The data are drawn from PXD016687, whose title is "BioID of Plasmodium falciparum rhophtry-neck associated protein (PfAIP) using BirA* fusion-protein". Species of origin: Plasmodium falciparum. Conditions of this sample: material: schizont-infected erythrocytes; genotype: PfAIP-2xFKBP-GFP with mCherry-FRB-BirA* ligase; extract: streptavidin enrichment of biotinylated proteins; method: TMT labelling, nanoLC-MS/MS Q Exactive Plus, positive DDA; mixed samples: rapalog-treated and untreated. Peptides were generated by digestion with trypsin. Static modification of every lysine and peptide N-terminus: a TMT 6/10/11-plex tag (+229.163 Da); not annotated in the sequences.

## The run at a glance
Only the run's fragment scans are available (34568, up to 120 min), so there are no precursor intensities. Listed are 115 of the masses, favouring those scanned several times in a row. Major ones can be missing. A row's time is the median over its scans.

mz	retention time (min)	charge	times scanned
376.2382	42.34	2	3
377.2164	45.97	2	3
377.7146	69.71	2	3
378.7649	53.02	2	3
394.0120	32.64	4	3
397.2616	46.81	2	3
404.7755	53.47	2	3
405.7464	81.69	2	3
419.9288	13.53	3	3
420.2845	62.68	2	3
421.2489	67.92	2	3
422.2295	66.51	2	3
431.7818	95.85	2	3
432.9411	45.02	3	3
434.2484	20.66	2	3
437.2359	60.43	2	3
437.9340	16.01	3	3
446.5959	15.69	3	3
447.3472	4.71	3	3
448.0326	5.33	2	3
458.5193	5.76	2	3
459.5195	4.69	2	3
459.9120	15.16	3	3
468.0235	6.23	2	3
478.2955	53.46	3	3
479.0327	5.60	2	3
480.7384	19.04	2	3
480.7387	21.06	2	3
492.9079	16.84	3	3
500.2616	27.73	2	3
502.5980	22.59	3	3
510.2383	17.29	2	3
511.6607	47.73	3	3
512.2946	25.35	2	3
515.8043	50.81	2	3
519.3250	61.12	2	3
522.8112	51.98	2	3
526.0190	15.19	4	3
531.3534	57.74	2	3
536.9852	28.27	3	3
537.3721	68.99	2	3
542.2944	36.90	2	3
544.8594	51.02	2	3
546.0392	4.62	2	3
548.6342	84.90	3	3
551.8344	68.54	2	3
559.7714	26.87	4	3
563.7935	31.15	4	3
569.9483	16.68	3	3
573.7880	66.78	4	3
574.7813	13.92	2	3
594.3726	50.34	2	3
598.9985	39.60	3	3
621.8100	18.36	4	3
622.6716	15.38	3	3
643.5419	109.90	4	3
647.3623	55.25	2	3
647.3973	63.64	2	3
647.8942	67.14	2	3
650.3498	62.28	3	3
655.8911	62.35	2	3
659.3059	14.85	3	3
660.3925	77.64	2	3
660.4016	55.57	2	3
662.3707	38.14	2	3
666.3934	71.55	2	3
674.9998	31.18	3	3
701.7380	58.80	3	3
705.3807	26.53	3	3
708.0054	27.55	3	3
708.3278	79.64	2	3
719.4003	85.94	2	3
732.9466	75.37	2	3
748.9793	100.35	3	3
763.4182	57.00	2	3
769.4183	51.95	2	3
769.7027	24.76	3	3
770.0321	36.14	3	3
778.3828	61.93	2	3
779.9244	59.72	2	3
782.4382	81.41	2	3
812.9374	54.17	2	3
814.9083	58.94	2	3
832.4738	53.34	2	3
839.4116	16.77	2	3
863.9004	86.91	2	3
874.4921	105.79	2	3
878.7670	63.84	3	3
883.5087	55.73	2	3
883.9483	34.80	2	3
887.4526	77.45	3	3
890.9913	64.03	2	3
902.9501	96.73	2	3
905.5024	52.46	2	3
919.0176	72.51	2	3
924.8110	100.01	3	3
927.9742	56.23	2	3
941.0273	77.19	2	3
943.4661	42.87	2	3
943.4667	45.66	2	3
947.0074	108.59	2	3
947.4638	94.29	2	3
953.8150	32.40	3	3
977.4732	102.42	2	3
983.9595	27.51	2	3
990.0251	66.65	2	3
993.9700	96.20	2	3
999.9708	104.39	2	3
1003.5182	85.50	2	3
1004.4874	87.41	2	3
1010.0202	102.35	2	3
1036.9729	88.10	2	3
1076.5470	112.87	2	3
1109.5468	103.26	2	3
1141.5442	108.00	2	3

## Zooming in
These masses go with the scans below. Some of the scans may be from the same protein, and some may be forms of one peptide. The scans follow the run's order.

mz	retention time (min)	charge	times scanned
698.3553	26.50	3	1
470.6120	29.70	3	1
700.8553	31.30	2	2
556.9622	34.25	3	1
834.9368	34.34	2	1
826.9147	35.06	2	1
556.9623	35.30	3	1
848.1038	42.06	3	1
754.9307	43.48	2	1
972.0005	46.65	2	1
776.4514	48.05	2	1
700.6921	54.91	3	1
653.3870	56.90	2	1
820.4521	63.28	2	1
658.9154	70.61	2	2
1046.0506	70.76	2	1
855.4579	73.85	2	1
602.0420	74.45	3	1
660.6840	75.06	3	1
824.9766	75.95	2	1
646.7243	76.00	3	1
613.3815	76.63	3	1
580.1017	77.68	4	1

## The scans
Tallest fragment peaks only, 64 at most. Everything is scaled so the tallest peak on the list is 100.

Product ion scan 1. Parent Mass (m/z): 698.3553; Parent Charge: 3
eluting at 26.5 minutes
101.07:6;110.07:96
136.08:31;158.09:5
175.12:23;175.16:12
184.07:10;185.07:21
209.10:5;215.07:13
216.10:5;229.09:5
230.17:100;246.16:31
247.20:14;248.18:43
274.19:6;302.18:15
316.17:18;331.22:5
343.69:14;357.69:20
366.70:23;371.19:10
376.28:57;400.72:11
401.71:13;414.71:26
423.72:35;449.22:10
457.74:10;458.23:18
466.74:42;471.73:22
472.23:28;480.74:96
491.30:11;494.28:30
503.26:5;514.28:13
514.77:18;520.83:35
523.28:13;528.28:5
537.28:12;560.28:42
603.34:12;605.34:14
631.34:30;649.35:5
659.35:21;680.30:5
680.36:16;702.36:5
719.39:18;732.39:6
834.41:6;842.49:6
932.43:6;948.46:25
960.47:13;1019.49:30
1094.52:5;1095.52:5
What each peak is: y1 +K at 376.28, y2 +D at 491.30, y2²⁺ at 246.16, y3 +N at 605.34, y4 +N at 719.39, y5 +D at 834.41, y6 +N at 948.46, y7 +A at 1019.49, b1 +T at 331.22, b2 +Y at 494.28, b3 +H at 631.34, b3²⁺ at 316.17, b4 +T at 732.39, b4²⁺ at 366.70, b5²⁺ +N at 423.72, b6 +N at 960.47, b6²⁺ at 480.74, b7²⁺ +I at 537.28, y4-NH3 at 702.36, b4-H2O²⁺ at 357.69, b5-H2O²⁺ at 414.71, b6-H2O²⁺ at 471.73, b7-H2O²⁺ at 528.28, a3 at 603.34, internal TN at 216.10, internal NN at 229.09, H immonium at 110.07, Y immonium at 136.08, intact tag at 230.17, b6-H2O²⁺ iso1 at 472.23
Proposed peptide: TYHTNNIANDNNDK selected as M+1
Posterior probability: 99%
Source protein: Bromodomain protein, putative (PF3D7_1234100, Q8I581)

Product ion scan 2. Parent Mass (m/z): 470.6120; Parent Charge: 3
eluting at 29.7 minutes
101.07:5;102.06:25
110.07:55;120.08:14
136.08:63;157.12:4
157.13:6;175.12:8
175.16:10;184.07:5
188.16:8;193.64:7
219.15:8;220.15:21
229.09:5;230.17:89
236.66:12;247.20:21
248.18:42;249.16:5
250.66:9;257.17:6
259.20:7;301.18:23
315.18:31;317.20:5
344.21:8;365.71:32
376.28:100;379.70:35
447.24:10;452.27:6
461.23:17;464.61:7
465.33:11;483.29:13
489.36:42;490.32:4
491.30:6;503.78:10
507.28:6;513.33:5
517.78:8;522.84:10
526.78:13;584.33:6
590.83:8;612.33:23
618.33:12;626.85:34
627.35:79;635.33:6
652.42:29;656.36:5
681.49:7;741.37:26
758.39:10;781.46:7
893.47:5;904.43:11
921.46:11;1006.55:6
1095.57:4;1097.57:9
What each peak is: y1 +K at 376.28, y2 +I at 489.36, y3 +Y at 652.42, y4 +E at 781.46, b1²⁺ +R at 193.64, b2²⁺ +N at 250.66, b3²⁺ +E at 315.18, b4 +E at 758.39, b4²⁺ at 379.70, b5 +Y at 921.46, b5²⁺ at 461.23, b6²⁺ +I at 517.78, y6-H2O at 1006.55, y6-H2O²⁺ at 503.78, b2-NH3 at 483.29, b3-NH3 at 612.33, b4-NH3 at 741.37, b5-NH3 at 904.43, a5 at 893.47, p-H2O³⁺ at 464.61, E immonium at 102.06, Y immonium at 136.08, intact tag at 230.17
Proposed peptide: RNEEYIK
Posterior probability: 99%
Source protein: Uncharacterized protein (PF3D7_0710200, Q8IBY8)

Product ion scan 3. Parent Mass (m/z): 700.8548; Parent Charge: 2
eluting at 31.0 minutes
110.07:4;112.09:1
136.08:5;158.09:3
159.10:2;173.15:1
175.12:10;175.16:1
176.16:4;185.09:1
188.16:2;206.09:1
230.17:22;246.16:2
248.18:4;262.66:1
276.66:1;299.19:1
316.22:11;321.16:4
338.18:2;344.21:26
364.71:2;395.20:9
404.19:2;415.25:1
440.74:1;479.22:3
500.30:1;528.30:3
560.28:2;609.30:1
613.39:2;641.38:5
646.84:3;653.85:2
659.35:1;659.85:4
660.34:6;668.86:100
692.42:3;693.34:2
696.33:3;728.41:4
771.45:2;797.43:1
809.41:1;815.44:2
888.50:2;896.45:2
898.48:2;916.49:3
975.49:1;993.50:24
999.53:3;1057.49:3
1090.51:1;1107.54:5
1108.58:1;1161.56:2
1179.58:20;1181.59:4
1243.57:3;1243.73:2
What each peak is: y1 +R at 175.12, y2 +Y at 338.18, y9 at 1057.49, b1 +N at 344.21, b3 +PS at 528.30, b4 +I at 641.38, b5 +S at 728.41, b6 +S at 815.44, b7 +T at 916.49, y1-NH3 at 158.09, y2-NH3 at 321.16, y5-CH4SO at 609.30, y6-CH4SO at 696.33, y7-CH4SO at 809.41, y8-CH4SO at 896.45, y9-CH4SO at 993.50, b6-H2O at 797.43, b7-H2O at 898.48, b8-CH4SO at 999.53, a1 at 316.22, a3 at 500.30, a4 at 613.39, a7 at 888.50, p-CH4SO²⁺ at 668.86, R-NH3 immonium at 112.09, Y immonium at 136.08, intact tag at 230.17
Proposed peptide: NPSISSTM[+15.9949]YR
Posterior probability: 99%
Source protein: Early transcribed membrane protein 2 (PF3D7_0202500, O96128)

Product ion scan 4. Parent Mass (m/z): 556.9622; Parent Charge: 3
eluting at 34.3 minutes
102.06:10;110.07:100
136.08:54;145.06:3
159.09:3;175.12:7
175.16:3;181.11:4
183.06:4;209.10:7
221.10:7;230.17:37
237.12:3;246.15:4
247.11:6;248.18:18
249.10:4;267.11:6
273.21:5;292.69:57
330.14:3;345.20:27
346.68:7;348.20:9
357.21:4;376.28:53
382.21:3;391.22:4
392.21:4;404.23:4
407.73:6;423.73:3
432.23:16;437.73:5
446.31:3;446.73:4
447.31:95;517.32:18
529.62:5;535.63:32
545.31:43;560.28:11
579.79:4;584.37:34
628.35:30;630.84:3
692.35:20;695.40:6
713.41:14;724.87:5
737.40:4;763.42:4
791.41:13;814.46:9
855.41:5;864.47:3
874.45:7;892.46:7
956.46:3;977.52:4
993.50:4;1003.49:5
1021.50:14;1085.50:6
What each peak is: y1 +K at 376.28, y2 +A at 447.31, y3 +H at 584.37, y3²⁺ at 292.69, y4 +E at 713.41, y4²⁺ at 357.21, y5 +T at 814.46, y5²⁺ at 407.73, y6 +Y at 977.52, b1 +D at 345.20, b2 +S at 432.23, b3 +I at 545.31, b4 +M[+15.9949] at 692.35, b5 +Y at 855.41, b6 +T at 956.46, b7 +E at 1085.50, y4-H2O at 695.40, y4-H2O²⁺ at 348.20, b4-CH4SO at 628.35, b5-CH4SO at 791.41, b6-CH4SO at 892.46, b7-CH4SO at 1021.50, a2 at 404.23, a3 at 517.32, p-CH4SO³⁺ at 535.63, internal HA-CO at 181.11, internal HA at 209.10, internal EH-H2O at 249.10, internal EH at 267.11, E immonium at 102.06, H immonium at 110.07, Y immonium at 136.08, intact tag at 230.17
Proposed peptide: DSIM[+15.9949]YTEHAK
Posterior probability: 99%
Source protein: Histone H4 (Q7JSX6)

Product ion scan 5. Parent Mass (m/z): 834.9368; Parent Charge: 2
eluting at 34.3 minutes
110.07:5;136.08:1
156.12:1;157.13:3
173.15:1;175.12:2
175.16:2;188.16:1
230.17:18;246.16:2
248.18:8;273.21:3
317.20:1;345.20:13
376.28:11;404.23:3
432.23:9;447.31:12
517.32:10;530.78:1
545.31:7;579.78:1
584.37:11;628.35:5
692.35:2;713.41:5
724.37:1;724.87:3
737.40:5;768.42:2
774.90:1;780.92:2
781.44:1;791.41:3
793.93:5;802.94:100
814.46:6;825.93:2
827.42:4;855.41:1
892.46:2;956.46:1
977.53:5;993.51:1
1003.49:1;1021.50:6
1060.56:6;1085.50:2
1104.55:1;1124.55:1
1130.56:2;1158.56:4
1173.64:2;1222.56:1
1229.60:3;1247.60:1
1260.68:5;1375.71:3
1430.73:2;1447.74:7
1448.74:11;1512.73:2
Same neutral mass as scan 4, at another charge and at about the same time. The peaks in common include scan 4's b6, b7, y1, y2, y3, y4, y5 and y6.
What each peak is: y1 +K at 376.28, y2 +A at 447.31, y3 +H at 584.37, y4 +E at 713.41, y5 +T at 814.46, y6 +Y at 977.53, y7 +M[+15.9949] at 1124.55, b1 +D at 345.20, b2 +S at 432.23, b3 +I at 545.31, b4 +M[+15.9949] at 692.35, b5 +Y at 855.41, b6 +T at 956.46, b7 +E at 1085.50, b8 +H at 1222.56, y7-CH4SO at 1060.56, y8-CH4SO at 1173.64, y9-CH4SO at 1260.68, b4-CH4SO at 628.35, b5-CH4SO at 791.41, b6-CH4SO at 892.46, b7-CH4SO at 1021.50, b8-CH4SO at 1158.56, b9-CH4SO at 1229.60, a1 at 317.20, a2 at 404.23, a3 at 517.32, p-CH4SO²⁺ at 802.94, p-H2O²⁺ at 825.93, H immonium at 110.07, Y immonium at 136.08, intact tag at 230.17
Proposed peptide: DSIM[+15.9949]YTEHAK
Posterior probability: 99%
Source protein: Histone H4 (Q7JSX6)

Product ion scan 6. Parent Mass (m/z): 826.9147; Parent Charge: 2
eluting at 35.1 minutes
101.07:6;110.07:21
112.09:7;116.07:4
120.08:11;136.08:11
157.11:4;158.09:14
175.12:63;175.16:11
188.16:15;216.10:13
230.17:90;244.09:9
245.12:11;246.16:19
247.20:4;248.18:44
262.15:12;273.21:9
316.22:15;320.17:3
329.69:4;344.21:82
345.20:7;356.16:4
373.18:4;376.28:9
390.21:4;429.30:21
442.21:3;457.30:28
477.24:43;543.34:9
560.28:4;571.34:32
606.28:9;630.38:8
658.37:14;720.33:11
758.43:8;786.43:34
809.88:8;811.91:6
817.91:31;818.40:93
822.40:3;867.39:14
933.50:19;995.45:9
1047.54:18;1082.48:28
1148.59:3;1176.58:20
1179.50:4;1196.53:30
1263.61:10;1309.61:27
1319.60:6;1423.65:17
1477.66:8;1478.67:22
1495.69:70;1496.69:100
What each peak is: y1 +R at 175.12, y2 +S at 262.15, y3 +Q at 390.21, y4 +S at 477.24, y5 +E at 606.28, y6 +N at 720.33, y7 +F at 867.39, y8 +Q at 995.45, y9 +S at 1082.48, y10 +N at 1196.53, y11 +L at 1309.61, b1 +N at 344.21, b2 +L at 457.30, b3 +N at 571.34, b4 +S at 658.37, b5 +Q at 786.43, b6 +F at 933.50, b7 +N at 1047.54, b8 +E at 1176.58, b9 +S at 1263.61, y1-H2O at 157.11, y1-NH3 at 158.09, y2-NH3 at 245.12, y3-NH3 at 373.18, y10-NH3 at 1179.50, a1 at 316.22, a2 at 429.30, a3 at 543.34, a4 at 630.38, a5 at 758.43, a8 at 1148.59, p-H2O²⁺ at 817.91, p-NH3²⁺ at 818.40, internal SQ at 216.10, internal NE at 244.09, Q immonium at 101.07, R-NH3 immonium at 112.09, F immonium at 120.08, intact tag at 230.17
Proposed peptide: NLNSQFNESQSR
Posterior probability: 99%
Source protein: t-SNARE coiled-coil homology domain-containing protein (PF3D7_1427300, Q8ILJ1)

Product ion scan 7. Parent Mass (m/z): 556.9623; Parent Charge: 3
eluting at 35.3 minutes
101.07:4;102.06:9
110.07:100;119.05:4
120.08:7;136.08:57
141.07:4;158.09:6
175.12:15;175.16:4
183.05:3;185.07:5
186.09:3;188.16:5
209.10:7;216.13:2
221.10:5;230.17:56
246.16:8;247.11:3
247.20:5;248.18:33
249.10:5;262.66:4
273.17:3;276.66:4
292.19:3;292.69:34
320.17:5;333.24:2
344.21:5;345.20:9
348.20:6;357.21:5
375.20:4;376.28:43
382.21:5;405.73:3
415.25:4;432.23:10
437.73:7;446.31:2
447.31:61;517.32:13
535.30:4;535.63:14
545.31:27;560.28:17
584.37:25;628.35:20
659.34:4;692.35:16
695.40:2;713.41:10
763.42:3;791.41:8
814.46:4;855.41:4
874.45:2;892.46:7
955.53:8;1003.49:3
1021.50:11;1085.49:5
The same precursor as scan 4. Recurring here: that scan's b7, y1, y2, y3, y3²⁺, y4, y4²⁺ and y5.
What each peak is: y1 +K at 376.28, y2 +A at 447.31, y3 +H at 584.37, y3²⁺ at 292.69, y4 +E at 713.41, y4²⁺ at 357.21, y5 +T at 814.46, b1 +D at 345.20, b2 +S at 432.23, b3 +I at 545.31, b4 +M[+15.9949] at 692.35, b5 +Y at 855.41, b7 +TE at 1085.49, y4-H2O at 695.40, y4-H2O²⁺ at 348.20, b4-CH4SO at 628.35, b5-CH4SO at 791.41, b6-CH4SO at 892.46, b7-CH4SO at 1021.50, a3 at 517.32, p-CH4SO³⁺ at 535.63, internal HA at 209.10, E immonium at 102.06, H immonium at 110.07, Y immonium at 136.08, intact tag at 230.17
Proposed peptide: DSIM[+15.9949]YTEHAK
Posterior probability: 99%
Source protein: Histone H4 (Q7JSX6)

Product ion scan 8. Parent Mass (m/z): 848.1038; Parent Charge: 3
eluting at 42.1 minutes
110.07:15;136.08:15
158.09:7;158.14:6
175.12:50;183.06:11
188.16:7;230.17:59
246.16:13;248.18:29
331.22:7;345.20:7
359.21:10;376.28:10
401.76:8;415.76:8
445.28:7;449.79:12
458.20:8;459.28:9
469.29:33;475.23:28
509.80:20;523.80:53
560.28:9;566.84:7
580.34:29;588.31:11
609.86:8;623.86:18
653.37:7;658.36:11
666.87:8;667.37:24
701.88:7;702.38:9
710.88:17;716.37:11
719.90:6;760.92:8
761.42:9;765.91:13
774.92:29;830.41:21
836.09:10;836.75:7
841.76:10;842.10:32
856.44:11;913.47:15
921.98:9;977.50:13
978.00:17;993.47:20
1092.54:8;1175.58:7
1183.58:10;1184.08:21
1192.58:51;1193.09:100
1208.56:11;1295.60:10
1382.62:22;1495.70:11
What each peak is: y1 +R at 175.12, y4 +GNE at 475.23, y5 +I at 588.31, y6 +Q at 716.37, y7 +N at 830.41, y8 +Y at 993.47, y10 +SQ at 1208.56, y11 +S at 1295.60, y12 +S at 1382.62, y13 +L at 1495.70, b1 +E at 359.21, b3²⁺ +NK at 415.76, b4²⁺ +S at 459.28, b5²⁺ +E at 523.80, b6²⁺ +L at 580.34, b7²⁺ +S at 623.86, b8²⁺ +S at 667.37, b9²⁺ +S at 710.88, b10²⁺ +Q at 774.92, b11²⁺ +Y at 856.44, b12²⁺ +N at 913.47, b13²⁺ +Q at 977.50, y1-NH3 at 158.09, y4-NH3 at 458.20, b8-H2O²⁺ at 658.36, b9-H2O²⁺ at 701.88, b10-H2O²⁺ at 765.91, b17-NH3²⁺ at 1175.58, a1 at 331.22, p-H2O³⁺ at 841.76, p-NH3³⁺ at 842.10, Y immonium at 136.08, intact tag at 230.17, b9-H2O²⁺ iso1 at 702.38, b13²⁺ iso1 at 978.00
Proposed peptide: ENKSELSSSQYNQIGNER selected as M+1
Posterior probability: 99%
Source protein: Uncharacterized protein (PF3D7_1216400, Q8I5P3)

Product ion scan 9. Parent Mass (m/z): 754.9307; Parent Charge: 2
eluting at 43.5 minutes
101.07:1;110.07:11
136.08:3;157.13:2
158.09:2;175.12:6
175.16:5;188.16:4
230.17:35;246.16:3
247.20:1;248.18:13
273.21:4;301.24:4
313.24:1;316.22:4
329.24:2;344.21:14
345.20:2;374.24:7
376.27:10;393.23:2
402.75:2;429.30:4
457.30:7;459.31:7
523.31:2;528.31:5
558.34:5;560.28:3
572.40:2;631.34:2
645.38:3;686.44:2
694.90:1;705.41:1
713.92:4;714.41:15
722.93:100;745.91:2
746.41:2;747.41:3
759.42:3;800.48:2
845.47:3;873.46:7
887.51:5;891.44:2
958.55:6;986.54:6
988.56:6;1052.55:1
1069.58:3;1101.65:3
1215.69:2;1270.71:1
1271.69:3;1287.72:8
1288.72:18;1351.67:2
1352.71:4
What each peak is: y1 +K at 376.27, y2 +M[+15.9949] at 523.31, b1 +N at 344.21, b2 +L at 457.30, b3 +T at 558.34, b4 +S at 645.38, b5 +N at 759.42, b6 +N at 873.46, b7 +I at 986.54, y2-CH4SO at 459.31, y3-CH4SO at 572.40, y4-CH4SO at 686.44, y5-CH4SO at 800.48, y6-CH4SO at 887.51, y7-CH4SO at 988.56, y8-CH4SO at 1101.65, b8-CH4SO at 1069.58, a1 at 316.22, a2 at 429.30, a6 at 845.47, a7 at 958.55, p-CH4SO²⁺ at 722.93, p-NH3²⁺ at 746.41, intact tag at 230.17
Proposed peptide: NLTSNNIM[+15.9949]K
Posterior probability: 95%
Source protein: FPL domain-containing protein (PF3D7_0619000.2, A0A143ZX45)

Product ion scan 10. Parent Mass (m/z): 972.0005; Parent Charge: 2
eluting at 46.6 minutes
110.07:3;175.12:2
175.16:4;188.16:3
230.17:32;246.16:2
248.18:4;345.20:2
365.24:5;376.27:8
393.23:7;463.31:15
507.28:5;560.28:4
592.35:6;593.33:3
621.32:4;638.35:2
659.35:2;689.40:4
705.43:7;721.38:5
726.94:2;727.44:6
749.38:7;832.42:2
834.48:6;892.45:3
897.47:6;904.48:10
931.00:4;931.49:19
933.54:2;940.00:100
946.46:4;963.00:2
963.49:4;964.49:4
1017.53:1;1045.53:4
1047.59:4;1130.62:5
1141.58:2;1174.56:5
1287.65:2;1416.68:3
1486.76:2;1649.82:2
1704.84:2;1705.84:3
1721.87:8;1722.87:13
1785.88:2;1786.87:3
What each peak is: y1 +K at 376.27, y2 +S at 463.31, y3 +E at 592.35, y4 +L at 705.43, y5 +E at 834.48, y6 +V at 933.54, y7 +N at 1047.59, b1 +Y at 393.23, b2 +N at 507.28, b3 +N at 621.32, b4 +Q at 749.38, y8-CH4SO at 1130.62, y11-CH4SO at 1486.76, b5-CH4SO at 832.42, b6-CH4SO at 946.46, b7-CH4SO at 1045.53, b8-CH4SO at 1174.56, b9-CH4SO at 1287.65, a1 at 365.24, a3 at 593.33, a4 at 721.38, p-CH4SO²⁺ at 940.00, p-H2O²⁺ at 963.00, p-NH3²⁺ at 963.49, intact tag at 230.17
Proposed peptide: YNNQM[+15.9949]NVELESK
Posterior probability: 99%
Source protein: Uncharacterized protein (PF3D7_0710200, Q8IBY8)

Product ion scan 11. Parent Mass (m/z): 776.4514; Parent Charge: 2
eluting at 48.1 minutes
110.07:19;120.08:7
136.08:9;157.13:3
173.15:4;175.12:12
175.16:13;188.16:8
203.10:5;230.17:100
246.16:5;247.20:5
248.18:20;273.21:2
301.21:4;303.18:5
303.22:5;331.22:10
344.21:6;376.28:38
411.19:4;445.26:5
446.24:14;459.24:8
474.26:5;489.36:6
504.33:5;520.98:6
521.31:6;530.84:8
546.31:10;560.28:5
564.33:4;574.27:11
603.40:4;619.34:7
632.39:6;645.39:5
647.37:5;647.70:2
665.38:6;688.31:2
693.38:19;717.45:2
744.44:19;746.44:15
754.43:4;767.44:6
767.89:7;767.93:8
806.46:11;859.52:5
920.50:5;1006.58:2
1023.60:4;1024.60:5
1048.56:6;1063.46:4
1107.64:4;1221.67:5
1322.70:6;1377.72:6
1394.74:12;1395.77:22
What each peak is: y1 +K at 376.28, y2 +Q at 504.33, y3 +Q at 632.39, y4 +N at 746.44, y5 +I at 859.52, y6 +F at 1006.58, y7 +T at 1107.64, y8 +N at 1221.67, b1 +T at 331.22, b2 +N at 445.26, b3 +T at 546.31, b4 +F at 693.38, b5 +I at 806.46, b6 +N at 920.50, b7 +Q at 1048.56, a1 at 303.22, a4 at 665.38, p-H2O²⁺ at 767.44, p-NH3²⁺ at 767.93, F immonium at 120.08, intact tag at 230.17
Proposed peptide: TNTFINQQK
Posterior probability: 99%
Source protein: UvrD-like protein (B9VPM5)

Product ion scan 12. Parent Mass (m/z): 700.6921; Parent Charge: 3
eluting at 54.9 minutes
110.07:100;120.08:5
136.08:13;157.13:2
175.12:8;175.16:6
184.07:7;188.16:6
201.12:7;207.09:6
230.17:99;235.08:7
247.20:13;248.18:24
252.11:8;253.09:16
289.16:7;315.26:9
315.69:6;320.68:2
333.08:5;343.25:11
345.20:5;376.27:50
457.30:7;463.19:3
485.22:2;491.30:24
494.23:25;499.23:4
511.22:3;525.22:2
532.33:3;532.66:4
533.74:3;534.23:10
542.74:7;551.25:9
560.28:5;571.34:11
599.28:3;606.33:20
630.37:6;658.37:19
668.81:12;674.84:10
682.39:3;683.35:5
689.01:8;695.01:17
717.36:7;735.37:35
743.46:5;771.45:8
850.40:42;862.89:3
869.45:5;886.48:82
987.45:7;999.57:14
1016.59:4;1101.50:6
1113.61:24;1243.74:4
What each peak is: y1 +K at 376.27, y2 +D at 491.30, y3 +D at 606.33, y4 +E at 735.37, y5 +D at 850.40, y6 +H at 987.45, y6²⁺ at 494.23, y7 +N at 1101.50, y7²⁺ at 551.25, b1 +L at 343.25, b2 +N at 457.30, b3 +N at 571.34, b4 +S at 658.37, b5 +L at 771.45, b6 +D at 886.48, b7 +I at 999.57, b8 +N at 1113.61, b10²⁺ +HD at 683.35, b13²⁺ +EDD at 862.89, y4-H2O at 717.36, y6-H2O²⁺ at 485.22, y7-NH3²⁺ at 542.74, y8-NH3²⁺ at 599.28, b6-NH3 at 869.45, b10-NH3²⁺ at 674.84, a1 at 315.26, a4 at 630.37, a5 at 743.46, p-NH3³⁺ at 695.01, internal SL at 201.12, internal NH at 252.11, internal HD at 253.09, H immonium at 110.07, intact tag at 230.17
Proposed peptide: LNNSLDINHDEDDK
Posterior probability: 99%
Source protein: Uncharacterized protein (PF3D7_1458300, Q8IKP8)

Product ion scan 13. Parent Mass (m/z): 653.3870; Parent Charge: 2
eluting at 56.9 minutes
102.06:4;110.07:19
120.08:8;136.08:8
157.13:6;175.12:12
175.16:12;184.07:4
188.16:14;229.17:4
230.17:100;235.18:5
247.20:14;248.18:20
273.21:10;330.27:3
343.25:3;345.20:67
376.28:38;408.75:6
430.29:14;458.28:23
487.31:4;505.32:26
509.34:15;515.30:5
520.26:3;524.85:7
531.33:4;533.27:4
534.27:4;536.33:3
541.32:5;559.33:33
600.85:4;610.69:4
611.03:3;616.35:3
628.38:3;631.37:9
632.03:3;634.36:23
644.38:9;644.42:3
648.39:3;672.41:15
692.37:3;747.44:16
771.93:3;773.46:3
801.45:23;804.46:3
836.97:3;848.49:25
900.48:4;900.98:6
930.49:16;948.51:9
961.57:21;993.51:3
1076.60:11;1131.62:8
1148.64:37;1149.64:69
What each peak is: y1 +K at 376.28, y2 +E at 505.32, y3 +E at 634.36, y4 +I at 747.44, y5 +T at 848.49, y6 +I at 961.57, b1 +D at 345.20, b2 +I at 458.28, b3 +T at 559.33, b4 +I at 672.41, b5 +E at 801.45, b6 +E at 930.49, y2-H2O at 487.31, y3-H2O at 616.35, b3-H2O at 541.32, a2 at 430.29, a3 at 531.33, a4 at 644.42, a5 at 773.46, p-H2O²⁺ at 644.38, E immonium at 102.06, intact tag at 230.17
Proposed peptide: DITIEEK
Posterior probability: 99%
Source protein: Bromodomain protein, putative (PF3D7_1234100, Q8I581)

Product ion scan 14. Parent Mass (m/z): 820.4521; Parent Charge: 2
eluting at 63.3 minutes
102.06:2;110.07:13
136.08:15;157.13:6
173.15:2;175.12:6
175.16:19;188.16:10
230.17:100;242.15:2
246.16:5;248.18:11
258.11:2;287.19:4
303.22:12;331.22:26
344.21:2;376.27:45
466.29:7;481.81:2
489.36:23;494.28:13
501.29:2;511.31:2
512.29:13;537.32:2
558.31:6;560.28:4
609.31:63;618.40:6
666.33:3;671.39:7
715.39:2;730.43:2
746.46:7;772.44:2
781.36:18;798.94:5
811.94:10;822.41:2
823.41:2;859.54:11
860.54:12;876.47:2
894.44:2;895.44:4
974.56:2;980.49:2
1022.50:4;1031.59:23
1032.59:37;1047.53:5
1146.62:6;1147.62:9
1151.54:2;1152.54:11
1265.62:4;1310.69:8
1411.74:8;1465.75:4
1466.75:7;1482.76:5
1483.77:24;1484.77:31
What each peak is: y1 +K at 376.27, y2 +L at 489.36, y3 +E at 618.40, y4 +Q at 746.46, y5 +I at 859.54, y6 +D at 974.56, y7 +G at 1031.59, y8 +N[+0.9840] at 1146.62, b1 +T at 331.22, b2 +Y at 494.28, b3 +N[+0.9840] at 609.31, b4 +G at 666.33, b5 +D at 781.36, b6 +I at 894.44, b7 +Q at 1022.50, b8 +E at 1151.54, a1 at 303.22, a2 at 466.29, p-NH3²⁺ at 811.94, internal IQ at 242.15, internal QE at 258.11, E immonium at 102.06, Y immonium at 136.08, intact tag at 230.17, y5 iso1 at 860.54, y8 iso1 at 1147.62
Proposed peptide: TYN[+0.9840]GDIQELK
Posterior probability: 99%
Source protein: t-SNARE coiled-coil homology domain-containing protein (PF3D7_1427300, Q8ILJ1)

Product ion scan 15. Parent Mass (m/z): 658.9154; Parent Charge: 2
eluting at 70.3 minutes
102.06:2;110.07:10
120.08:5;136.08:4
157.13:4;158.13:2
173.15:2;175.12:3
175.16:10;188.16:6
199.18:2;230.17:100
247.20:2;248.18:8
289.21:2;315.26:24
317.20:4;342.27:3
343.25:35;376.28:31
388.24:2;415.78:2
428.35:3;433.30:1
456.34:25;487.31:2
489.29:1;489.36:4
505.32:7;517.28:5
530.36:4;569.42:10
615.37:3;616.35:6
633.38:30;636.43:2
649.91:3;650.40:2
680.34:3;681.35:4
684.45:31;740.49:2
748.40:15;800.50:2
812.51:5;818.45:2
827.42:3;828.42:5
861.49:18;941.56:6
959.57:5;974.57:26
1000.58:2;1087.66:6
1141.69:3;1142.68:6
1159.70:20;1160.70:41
What each peak is: y1 +K at 376.28, y2 +E at 505.32, y3 +Q at 633.38, y4 +D at 748.40, y5 +L at 861.49, y6 +L at 974.57, b1 +I at 343.25, b2 +L at 456.34, b3 +L at 569.42, b4 +D at 684.45, b5 +Q at 812.51, y2-H2O at 487.31, y3-H2O at 615.37, y3-NH3 at 616.35, a1 at 315.26, a2 at 428.35, p-H2O²⁺ at 649.91, p-NH3²⁺ at 650.40, E immonium at 102.06, intact tag at 230.17
Proposed peptide: ILLDQEK
Posterior probability: 99%
Source protein: Uncharacterized protein (PF3D7_0710200, Q8IBY8)

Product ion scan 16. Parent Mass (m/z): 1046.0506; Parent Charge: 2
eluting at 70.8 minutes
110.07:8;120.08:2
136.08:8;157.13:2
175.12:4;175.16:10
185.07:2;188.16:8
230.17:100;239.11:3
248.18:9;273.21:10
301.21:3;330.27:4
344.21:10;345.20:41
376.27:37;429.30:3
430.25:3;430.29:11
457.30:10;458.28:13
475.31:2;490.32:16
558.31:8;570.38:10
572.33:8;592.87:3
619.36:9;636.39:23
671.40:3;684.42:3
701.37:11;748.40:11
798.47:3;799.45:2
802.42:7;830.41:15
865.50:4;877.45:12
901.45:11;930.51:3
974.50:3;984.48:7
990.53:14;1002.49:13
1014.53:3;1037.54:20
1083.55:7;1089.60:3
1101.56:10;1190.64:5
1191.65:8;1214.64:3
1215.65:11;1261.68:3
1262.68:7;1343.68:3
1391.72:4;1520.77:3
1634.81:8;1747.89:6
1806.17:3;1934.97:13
What each peak is: y1 +K at 376.27, y2 +N at 490.32, y3 +E at 619.36, y4 +E at 748.40, y5 +E at 877.45, y6 +I at 990.53, y7 +V at 1089.60, y8 +T at 1190.64, y9 +A at 1261.68, b1 +D at 345.20, b2 +I at 458.28, b3 +N at 572.33, b4 +E at 701.37, b5 +E at 830.41, b6 +A at 901.45, b7 +T at 1002.49, b8 +V at 1101.56, b9 +I at 1214.64, b10 +E at 1343.68, b7-H2O at 984.48, b8-H2O at 1083.55, a2 at 430.29, a5 at 802.42, a7 at 974.50, p-NH3²⁺ at 1037.54, intact tag at 230.17
Proposed peptide: DINEEATVIEEENK
Posterior probability: 99%
Source protein: FPL domain-containing protein (PF3D7_0619000.2, A0A143ZX45)

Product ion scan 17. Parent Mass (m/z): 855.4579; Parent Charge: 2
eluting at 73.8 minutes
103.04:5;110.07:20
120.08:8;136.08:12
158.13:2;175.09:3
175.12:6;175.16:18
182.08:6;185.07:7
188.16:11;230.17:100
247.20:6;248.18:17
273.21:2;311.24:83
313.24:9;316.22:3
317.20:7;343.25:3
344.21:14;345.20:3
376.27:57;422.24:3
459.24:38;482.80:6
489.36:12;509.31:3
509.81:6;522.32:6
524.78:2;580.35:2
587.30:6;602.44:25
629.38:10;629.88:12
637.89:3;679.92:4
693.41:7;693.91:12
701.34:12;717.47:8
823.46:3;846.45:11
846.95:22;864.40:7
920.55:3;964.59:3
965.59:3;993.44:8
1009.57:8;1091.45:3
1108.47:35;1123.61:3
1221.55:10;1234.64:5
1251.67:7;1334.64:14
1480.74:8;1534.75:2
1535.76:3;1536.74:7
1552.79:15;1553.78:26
What each peak is: y1 +K at 376.27, y2 +L at 489.36, y3 +L at 602.44, y4 +D at 717.47, y6 +YE at 1009.57, y7 +N at 1123.61, y8 +Q at 1251.67, b1 +N at 344.21, b2 +D at 459.24, b3 +Q at 587.30, b4 +N at 701.34, b5 +Y at 864.40, b6 +E at 993.44, b7 +D at 1108.47, b8 +L at 1221.55, b9 +L at 1334.64, y8-NH3 at 1234.64, b7-NH3 at 1091.45, a1 at 316.22, p-H2O²⁺ at 846.45, p-NH3²⁺ at 846.95, Y immonium at 136.08, intact tag at 230.17
Proposed peptide: NDQNYEDLLK
Posterior probability: 99%
Source protein: Uncharacterized protein (PF3D7_0710200, Q8IBY8)

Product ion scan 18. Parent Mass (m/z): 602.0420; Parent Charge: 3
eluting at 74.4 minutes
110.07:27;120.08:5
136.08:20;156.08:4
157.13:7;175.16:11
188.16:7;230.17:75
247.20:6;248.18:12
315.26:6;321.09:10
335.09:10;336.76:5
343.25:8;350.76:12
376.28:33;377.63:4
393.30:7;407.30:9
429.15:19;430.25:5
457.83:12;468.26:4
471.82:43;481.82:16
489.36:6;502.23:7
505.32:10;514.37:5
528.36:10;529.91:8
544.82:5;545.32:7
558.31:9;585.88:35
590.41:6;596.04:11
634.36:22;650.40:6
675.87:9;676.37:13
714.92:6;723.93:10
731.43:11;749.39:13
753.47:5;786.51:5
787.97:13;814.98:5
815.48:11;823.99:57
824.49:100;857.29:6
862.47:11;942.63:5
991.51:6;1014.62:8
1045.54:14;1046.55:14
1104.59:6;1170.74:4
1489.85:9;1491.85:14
What each peak is: y1 +K at 376.28, y2 +E at 505.32, y3 +E at 634.36, y4 +D at 749.39, y5 +I at 862.47, y6 +E at 991.51, y7 +L at 1104.59, y8²⁺ +K at 731.43, b1 +L at 343.25, b2²⁺ +K at 350.76, b3²⁺ +L at 407.30, b4 +E at 942.63, b4²⁺ at 471.82, b5²⁺ +I at 528.36, b6 +D at 1170.74, b6²⁺ at 585.88, b7²⁺ +E at 650.40, b8²⁺ +E at 714.92, a1 at 315.26, p-H2O³⁺ at 596.04, intact tag at 230.17
Proposed peptide: LKLEIDEEK
Posterior probability: 99%
Source protein: Uncharacterized protein (PF3D7_0710200, Q8IBY8)

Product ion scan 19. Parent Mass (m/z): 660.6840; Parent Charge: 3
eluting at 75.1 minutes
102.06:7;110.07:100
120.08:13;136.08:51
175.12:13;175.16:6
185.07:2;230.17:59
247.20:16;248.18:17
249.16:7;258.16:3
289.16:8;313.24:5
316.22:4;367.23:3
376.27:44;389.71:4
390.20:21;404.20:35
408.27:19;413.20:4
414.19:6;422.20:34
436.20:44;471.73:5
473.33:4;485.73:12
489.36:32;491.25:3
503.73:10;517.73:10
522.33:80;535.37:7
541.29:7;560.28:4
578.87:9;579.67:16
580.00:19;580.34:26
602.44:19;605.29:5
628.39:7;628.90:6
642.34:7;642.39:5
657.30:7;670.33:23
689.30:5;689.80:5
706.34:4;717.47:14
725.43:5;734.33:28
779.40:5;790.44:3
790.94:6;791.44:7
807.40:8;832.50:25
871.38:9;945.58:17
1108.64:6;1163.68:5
What each peak is: y1 +K at 376.27, y2 +L at 489.36, y3 +I at 602.44, y4 +D at 717.47, y5 +D at 832.50, y6 +I at 945.58, y7 +Y at 1108.64, b2 +NM[+15.9949] at 491.25, b3 +N at 605.29, b4 +E at 734.33, b5 +H at 871.38, b5²⁺ at 436.20, b6²⁺ +Y at 517.73, b9²⁺ +IDD at 689.30, b3-CH4SO at 541.29, b4-CH4SO at 670.33, b5-CH4SO at 807.40, a1 at 316.22, a4 at 706.34, E immonium at 102.06, H immonium at 110.07, Y immonium at 136.08, intact tag at 230.17, b9²⁺ iso1 at 689.80
Proposed peptide: NM[+15.9949]NEHYIDDILK selected as M+1
Posterior probability: 99%
Source protein: Bromodomain protein, putative (PF3D7_1234100, Q8I581)

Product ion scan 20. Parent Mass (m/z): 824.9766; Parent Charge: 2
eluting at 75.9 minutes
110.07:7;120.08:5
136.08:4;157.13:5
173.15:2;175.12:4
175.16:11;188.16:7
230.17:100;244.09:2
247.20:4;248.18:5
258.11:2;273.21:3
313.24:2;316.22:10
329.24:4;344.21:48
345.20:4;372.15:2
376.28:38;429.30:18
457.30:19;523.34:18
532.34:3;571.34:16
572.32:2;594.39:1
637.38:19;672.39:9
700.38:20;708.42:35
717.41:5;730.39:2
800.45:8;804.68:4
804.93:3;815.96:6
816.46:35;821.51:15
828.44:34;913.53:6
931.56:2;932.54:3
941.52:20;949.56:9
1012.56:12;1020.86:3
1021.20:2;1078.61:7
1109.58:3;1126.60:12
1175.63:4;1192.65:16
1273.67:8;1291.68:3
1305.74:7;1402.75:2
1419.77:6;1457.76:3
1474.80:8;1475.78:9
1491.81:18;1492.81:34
What each peak is: y1 +K at 376.28, y2 +F at 523.34, y3 +N at 637.38, y4 +A at 708.42, y5 +I at 821.51, y6 +Q at 949.56, y7 +E at 1078.61, y8 +N at 1192.65, y9 +I at 1305.74, b1 +N at 344.21, b2 +I at 457.30, b3 +N at 571.34, b4 +E at 700.38, b5 +Q at 828.44, b6 +I at 941.52, b7 +A at 1012.56, b8 +N at 1126.60, b9 +F at 1273.67, y6-NH3 at 932.54, y8-NH3 at 1175.63, b8-NH3 at 1109.58, a1 at 316.22, a2 at 429.30, a4 at 672.39, a5 at 800.45, a6 at 913.53, p-H2O²⁺ at 815.96, p-NH3²⁺ at 816.46, internal NE at 244.09, internal EQ at 258.11, internal NEQ at 372.15, F immonium at 120.08, intact tag at 230.17
Proposed peptide: NINEQIANFK
Posterior probability: 99%
Source protein: Uncharacterized protein (PF3D7_1002700, Q8IK09)

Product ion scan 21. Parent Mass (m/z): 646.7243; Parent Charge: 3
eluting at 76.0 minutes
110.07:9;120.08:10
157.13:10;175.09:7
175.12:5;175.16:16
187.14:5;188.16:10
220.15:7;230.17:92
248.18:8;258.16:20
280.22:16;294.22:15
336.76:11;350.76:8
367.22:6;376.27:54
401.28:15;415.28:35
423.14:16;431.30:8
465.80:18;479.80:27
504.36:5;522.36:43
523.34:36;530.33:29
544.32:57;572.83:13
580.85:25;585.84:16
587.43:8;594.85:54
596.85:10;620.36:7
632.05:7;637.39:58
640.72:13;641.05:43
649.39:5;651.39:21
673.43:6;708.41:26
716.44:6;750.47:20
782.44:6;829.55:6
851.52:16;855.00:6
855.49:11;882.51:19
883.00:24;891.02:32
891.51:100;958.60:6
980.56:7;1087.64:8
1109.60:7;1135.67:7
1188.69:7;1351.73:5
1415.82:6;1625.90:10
What each peak is: y1 +K at 376.27, y2 +F at 523.34, y3 +N at 637.39, y4 +L at 750.47, y5 +T at 851.52, y6 +E at 980.56, y7 +E at 1109.60, y9 +LE at 1351.73, b1 +K at 587.43, b1²⁺ at 294.22, b2²⁺ +L at 350.76, b3 +E at 829.55, b3²⁺ at 415.28, b4 +E at 958.60, b4²⁺ at 479.80, b5 +E at 1087.64, b5²⁺ at 544.32, b6 +T at 1188.69, b6²⁺ at 594.85, b7²⁺ +L at 651.39, b8 +N at 1415.82, b8²⁺ at 708.41, y3-NH3 at 620.36, b6-H2O²⁺ at 585.84, p-H2O³⁺ at 640.72, p-NH3³⁺ at 641.05, F immonium at 120.08, intact tag at 230.17
Proposed peptide: KLEEETLNFK
Posterior probability: 99%
Source protein: Uncharacterized protein (PF3D7_0710200, Q8IBY8)

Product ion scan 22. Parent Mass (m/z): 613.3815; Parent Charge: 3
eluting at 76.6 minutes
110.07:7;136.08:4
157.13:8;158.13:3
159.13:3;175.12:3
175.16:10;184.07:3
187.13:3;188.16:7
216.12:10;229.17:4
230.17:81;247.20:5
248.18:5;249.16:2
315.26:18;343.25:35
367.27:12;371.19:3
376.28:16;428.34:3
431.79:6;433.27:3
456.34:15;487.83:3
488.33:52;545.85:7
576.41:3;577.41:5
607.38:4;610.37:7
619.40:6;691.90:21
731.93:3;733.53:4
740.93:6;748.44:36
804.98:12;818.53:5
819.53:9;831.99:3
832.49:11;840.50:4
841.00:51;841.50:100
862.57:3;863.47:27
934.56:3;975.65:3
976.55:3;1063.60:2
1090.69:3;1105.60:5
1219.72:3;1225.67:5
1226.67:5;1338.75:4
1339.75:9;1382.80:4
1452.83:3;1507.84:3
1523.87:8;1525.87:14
What each peak is: y1 +K at 376.28, y2 +K at 733.53, y2²⁺ at 367.27, y3 +E at 862.57, y3²⁺ at 431.79, y4 +I at 975.65, y4²⁺ at 488.33, y5 +D at 1090.69, y5²⁺ at 545.85, y6 +E at 1219.72, y6²⁺ at 610.37, y7 +Y at 1382.80, y7²⁺ at 691.90, b1 +I at 343.25, b2 +I at 456.34, b3 +Y at 619.40, b4 +E at 748.44, b5 +D at 863.47, b6 +I at 976.55, b7 +E at 1105.60, b8²⁺ +K at 731.93, a1 at 315.26, a2 at 428.34, p-H2O³⁺ at 607.38, Y immonium at 136.08, intact tag at 230.17
Proposed peptide: IIYEDIEKK
Posterior probability: 99%
Source protein: Uncharacterized protein (PF3D7_0710200, Q8IBY8)

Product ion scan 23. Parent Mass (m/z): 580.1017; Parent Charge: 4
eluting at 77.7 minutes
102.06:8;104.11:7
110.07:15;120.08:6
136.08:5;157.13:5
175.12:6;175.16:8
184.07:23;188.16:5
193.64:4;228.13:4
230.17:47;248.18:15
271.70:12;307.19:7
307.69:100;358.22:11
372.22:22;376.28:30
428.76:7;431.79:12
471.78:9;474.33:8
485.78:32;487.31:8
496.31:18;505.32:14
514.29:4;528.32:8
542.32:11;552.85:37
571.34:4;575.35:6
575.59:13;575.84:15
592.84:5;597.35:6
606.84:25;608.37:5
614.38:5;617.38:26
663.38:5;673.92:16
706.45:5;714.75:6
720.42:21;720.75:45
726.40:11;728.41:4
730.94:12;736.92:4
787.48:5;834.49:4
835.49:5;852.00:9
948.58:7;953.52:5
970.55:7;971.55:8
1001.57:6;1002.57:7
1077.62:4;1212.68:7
What each peak is: y1 +K at 376.28, y2 +E at 505.32, y3²⁺ +K at 431.79, y4²⁺ +E at 496.31, y5²⁺ +L at 552.85, y6²⁺ +E at 617.38, y7²⁺ +L at 673.92, y8²⁺ +N at 730.94, y9²⁺ +L at 787.48, y10²⁺ +E at 852.00, b1²⁺ +R at 193.64, b3 +ID at 614.38, b3²⁺ at 307.69, b4²⁺ +E at 372.22, b5²⁺ +L at 428.76, b6 +N at 970.55, b6²⁺ at 485.78, b7²⁺ +L at 542.32, b8 +E at 1212.68, b8²⁺ at 606.84, b9²⁺ +L at 663.38, y2-H2O at 487.31, y6-H2O²⁺ at 608.37, b3-NH3 at 597.35, b4-NH3 at 726.40, b6-NH3 at 953.52, p-H2O⁴⁺ at 575.35, p-NH3⁴⁺ at 575.59, internal LN at 228.13, E immonium at 102.06, intact tag at 230.17, p-NH3⁴⁺ iso1 at 575.84, b6 iso1 at 971.55
Proposed peptide: RIDELNLELEKEK selected as M+1
Posterior probability: 99%
Source protein: Uncharacterized protein (PF3D7_0710200, Q8IBY8)

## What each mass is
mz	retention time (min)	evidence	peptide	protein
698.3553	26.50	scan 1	TYHTNNIANDNNDK selected as M+1	Bromodomain protein, putative (Q8I581)
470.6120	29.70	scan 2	RNEEYIK	Uncharacterized protein (Q8IBY8)
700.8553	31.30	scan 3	NPSISSTM[+15.9949]YR	Early transcribed membrane protein 2 (O96128)
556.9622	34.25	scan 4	DSIM[+15.9949]YTEHAK	Histone H4 (Q7JSX6)
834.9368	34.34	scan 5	DSIM[+15.9949]YTEHAK	Histone H4 (Q7JSX6)
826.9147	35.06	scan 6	NLNSQFNESQSR	t-SNARE coiled-coil homology domain-containing protein (Q8ILJ1)
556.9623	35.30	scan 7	DSIM[+15.9949]YTEHAK	Histone H4 (Q7JSX6)
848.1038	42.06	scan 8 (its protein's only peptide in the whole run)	ENKSELSSSQYNQIGNER selected as M+1	Uncharacterized protein (Q8I5P3) (rests on one peptide)
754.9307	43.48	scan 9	NLTSNNIM[+15.9949]K	FPL domain-containing protein (A0A143ZX45)
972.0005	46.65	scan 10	YNNQM[+15.9949]NVELESK	Uncharacterized protein (Q8IBY8)
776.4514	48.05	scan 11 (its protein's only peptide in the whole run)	TNTFINQQK	UvrD-like protein (B9VPM5) (rests on one peptide)
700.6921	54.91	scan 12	LNNSLDINHDEDDK	Uncharacterized protein (Q8IKP8)
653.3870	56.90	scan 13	DITIEEK	Bromodomain protein, putative (Q8I581)
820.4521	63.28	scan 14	TYN[+0.9840]GDIQELK	t-SNARE coiled-coil homology domain-containing protein (Q8ILJ1)
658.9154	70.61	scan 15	ILLDQEK	Uncharacterized protein (Q8IBY8)
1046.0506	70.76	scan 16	DINEEATVIEEENK	FPL domain-containing protein (A0A143ZX45)
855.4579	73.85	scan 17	NDQNYEDLLK	Uncharacterized protein (Q8IBY8)
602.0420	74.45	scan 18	LKLEIDEEK	Uncharacterized protein (Q8IBY8)
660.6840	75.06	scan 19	NM[+15.9949]NEHYIDDILK selected as M+1	Bromodomain protein, putative (Q8I581)
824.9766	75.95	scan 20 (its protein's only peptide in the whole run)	NINEQIANFK	Uncharacterized protein (Q8IK09) (rests on one peptide)
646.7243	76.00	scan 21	KLEEETLNFK	Uncharacterized protein (Q8IBY8)
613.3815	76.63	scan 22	IIYEDIEKK	Uncharacterized protein (Q8IBY8)
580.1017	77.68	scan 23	RIDELNLELEKEK selected as M+1	Uncharacterized protein (Q8IBY8)

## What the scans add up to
- Scans 1, 13 and 19: 3 peptides of Bromodomain protein, putative (PF3D7_1234100, Q8I581). These scans cover residues 290-301, 1833-1839 and 2887-2900 of its 3896 residues.
- Scans 2, 10, 15, 17, 18, 21, 22 and 23: 8 peptides of Uncharacterized protein (PF3D7_0710200, Q8IBY8). These scans cover residues 33-39, 1273-1281, 1453-1462, 1500-1506, 1666-1678, 2202-2210, 2324-2335 and 2401-2410 of its 2910 residues.
- Scans 6 and 14: 2 peptides of t-SNARE coiled-coil homology domain-containing protein (PF3D7_1427300, Q8ILJ1). These scans cover residues 1168-1179 and 1365-1374 of its 1477 residues.
- Scans 9 and 16: 2 peptides of FPL domain-containing protein (PF3D7_0619000.2, A0A143ZX45). These scans cover residues 1304-1317 and 1336-1344 of its 1797 residues.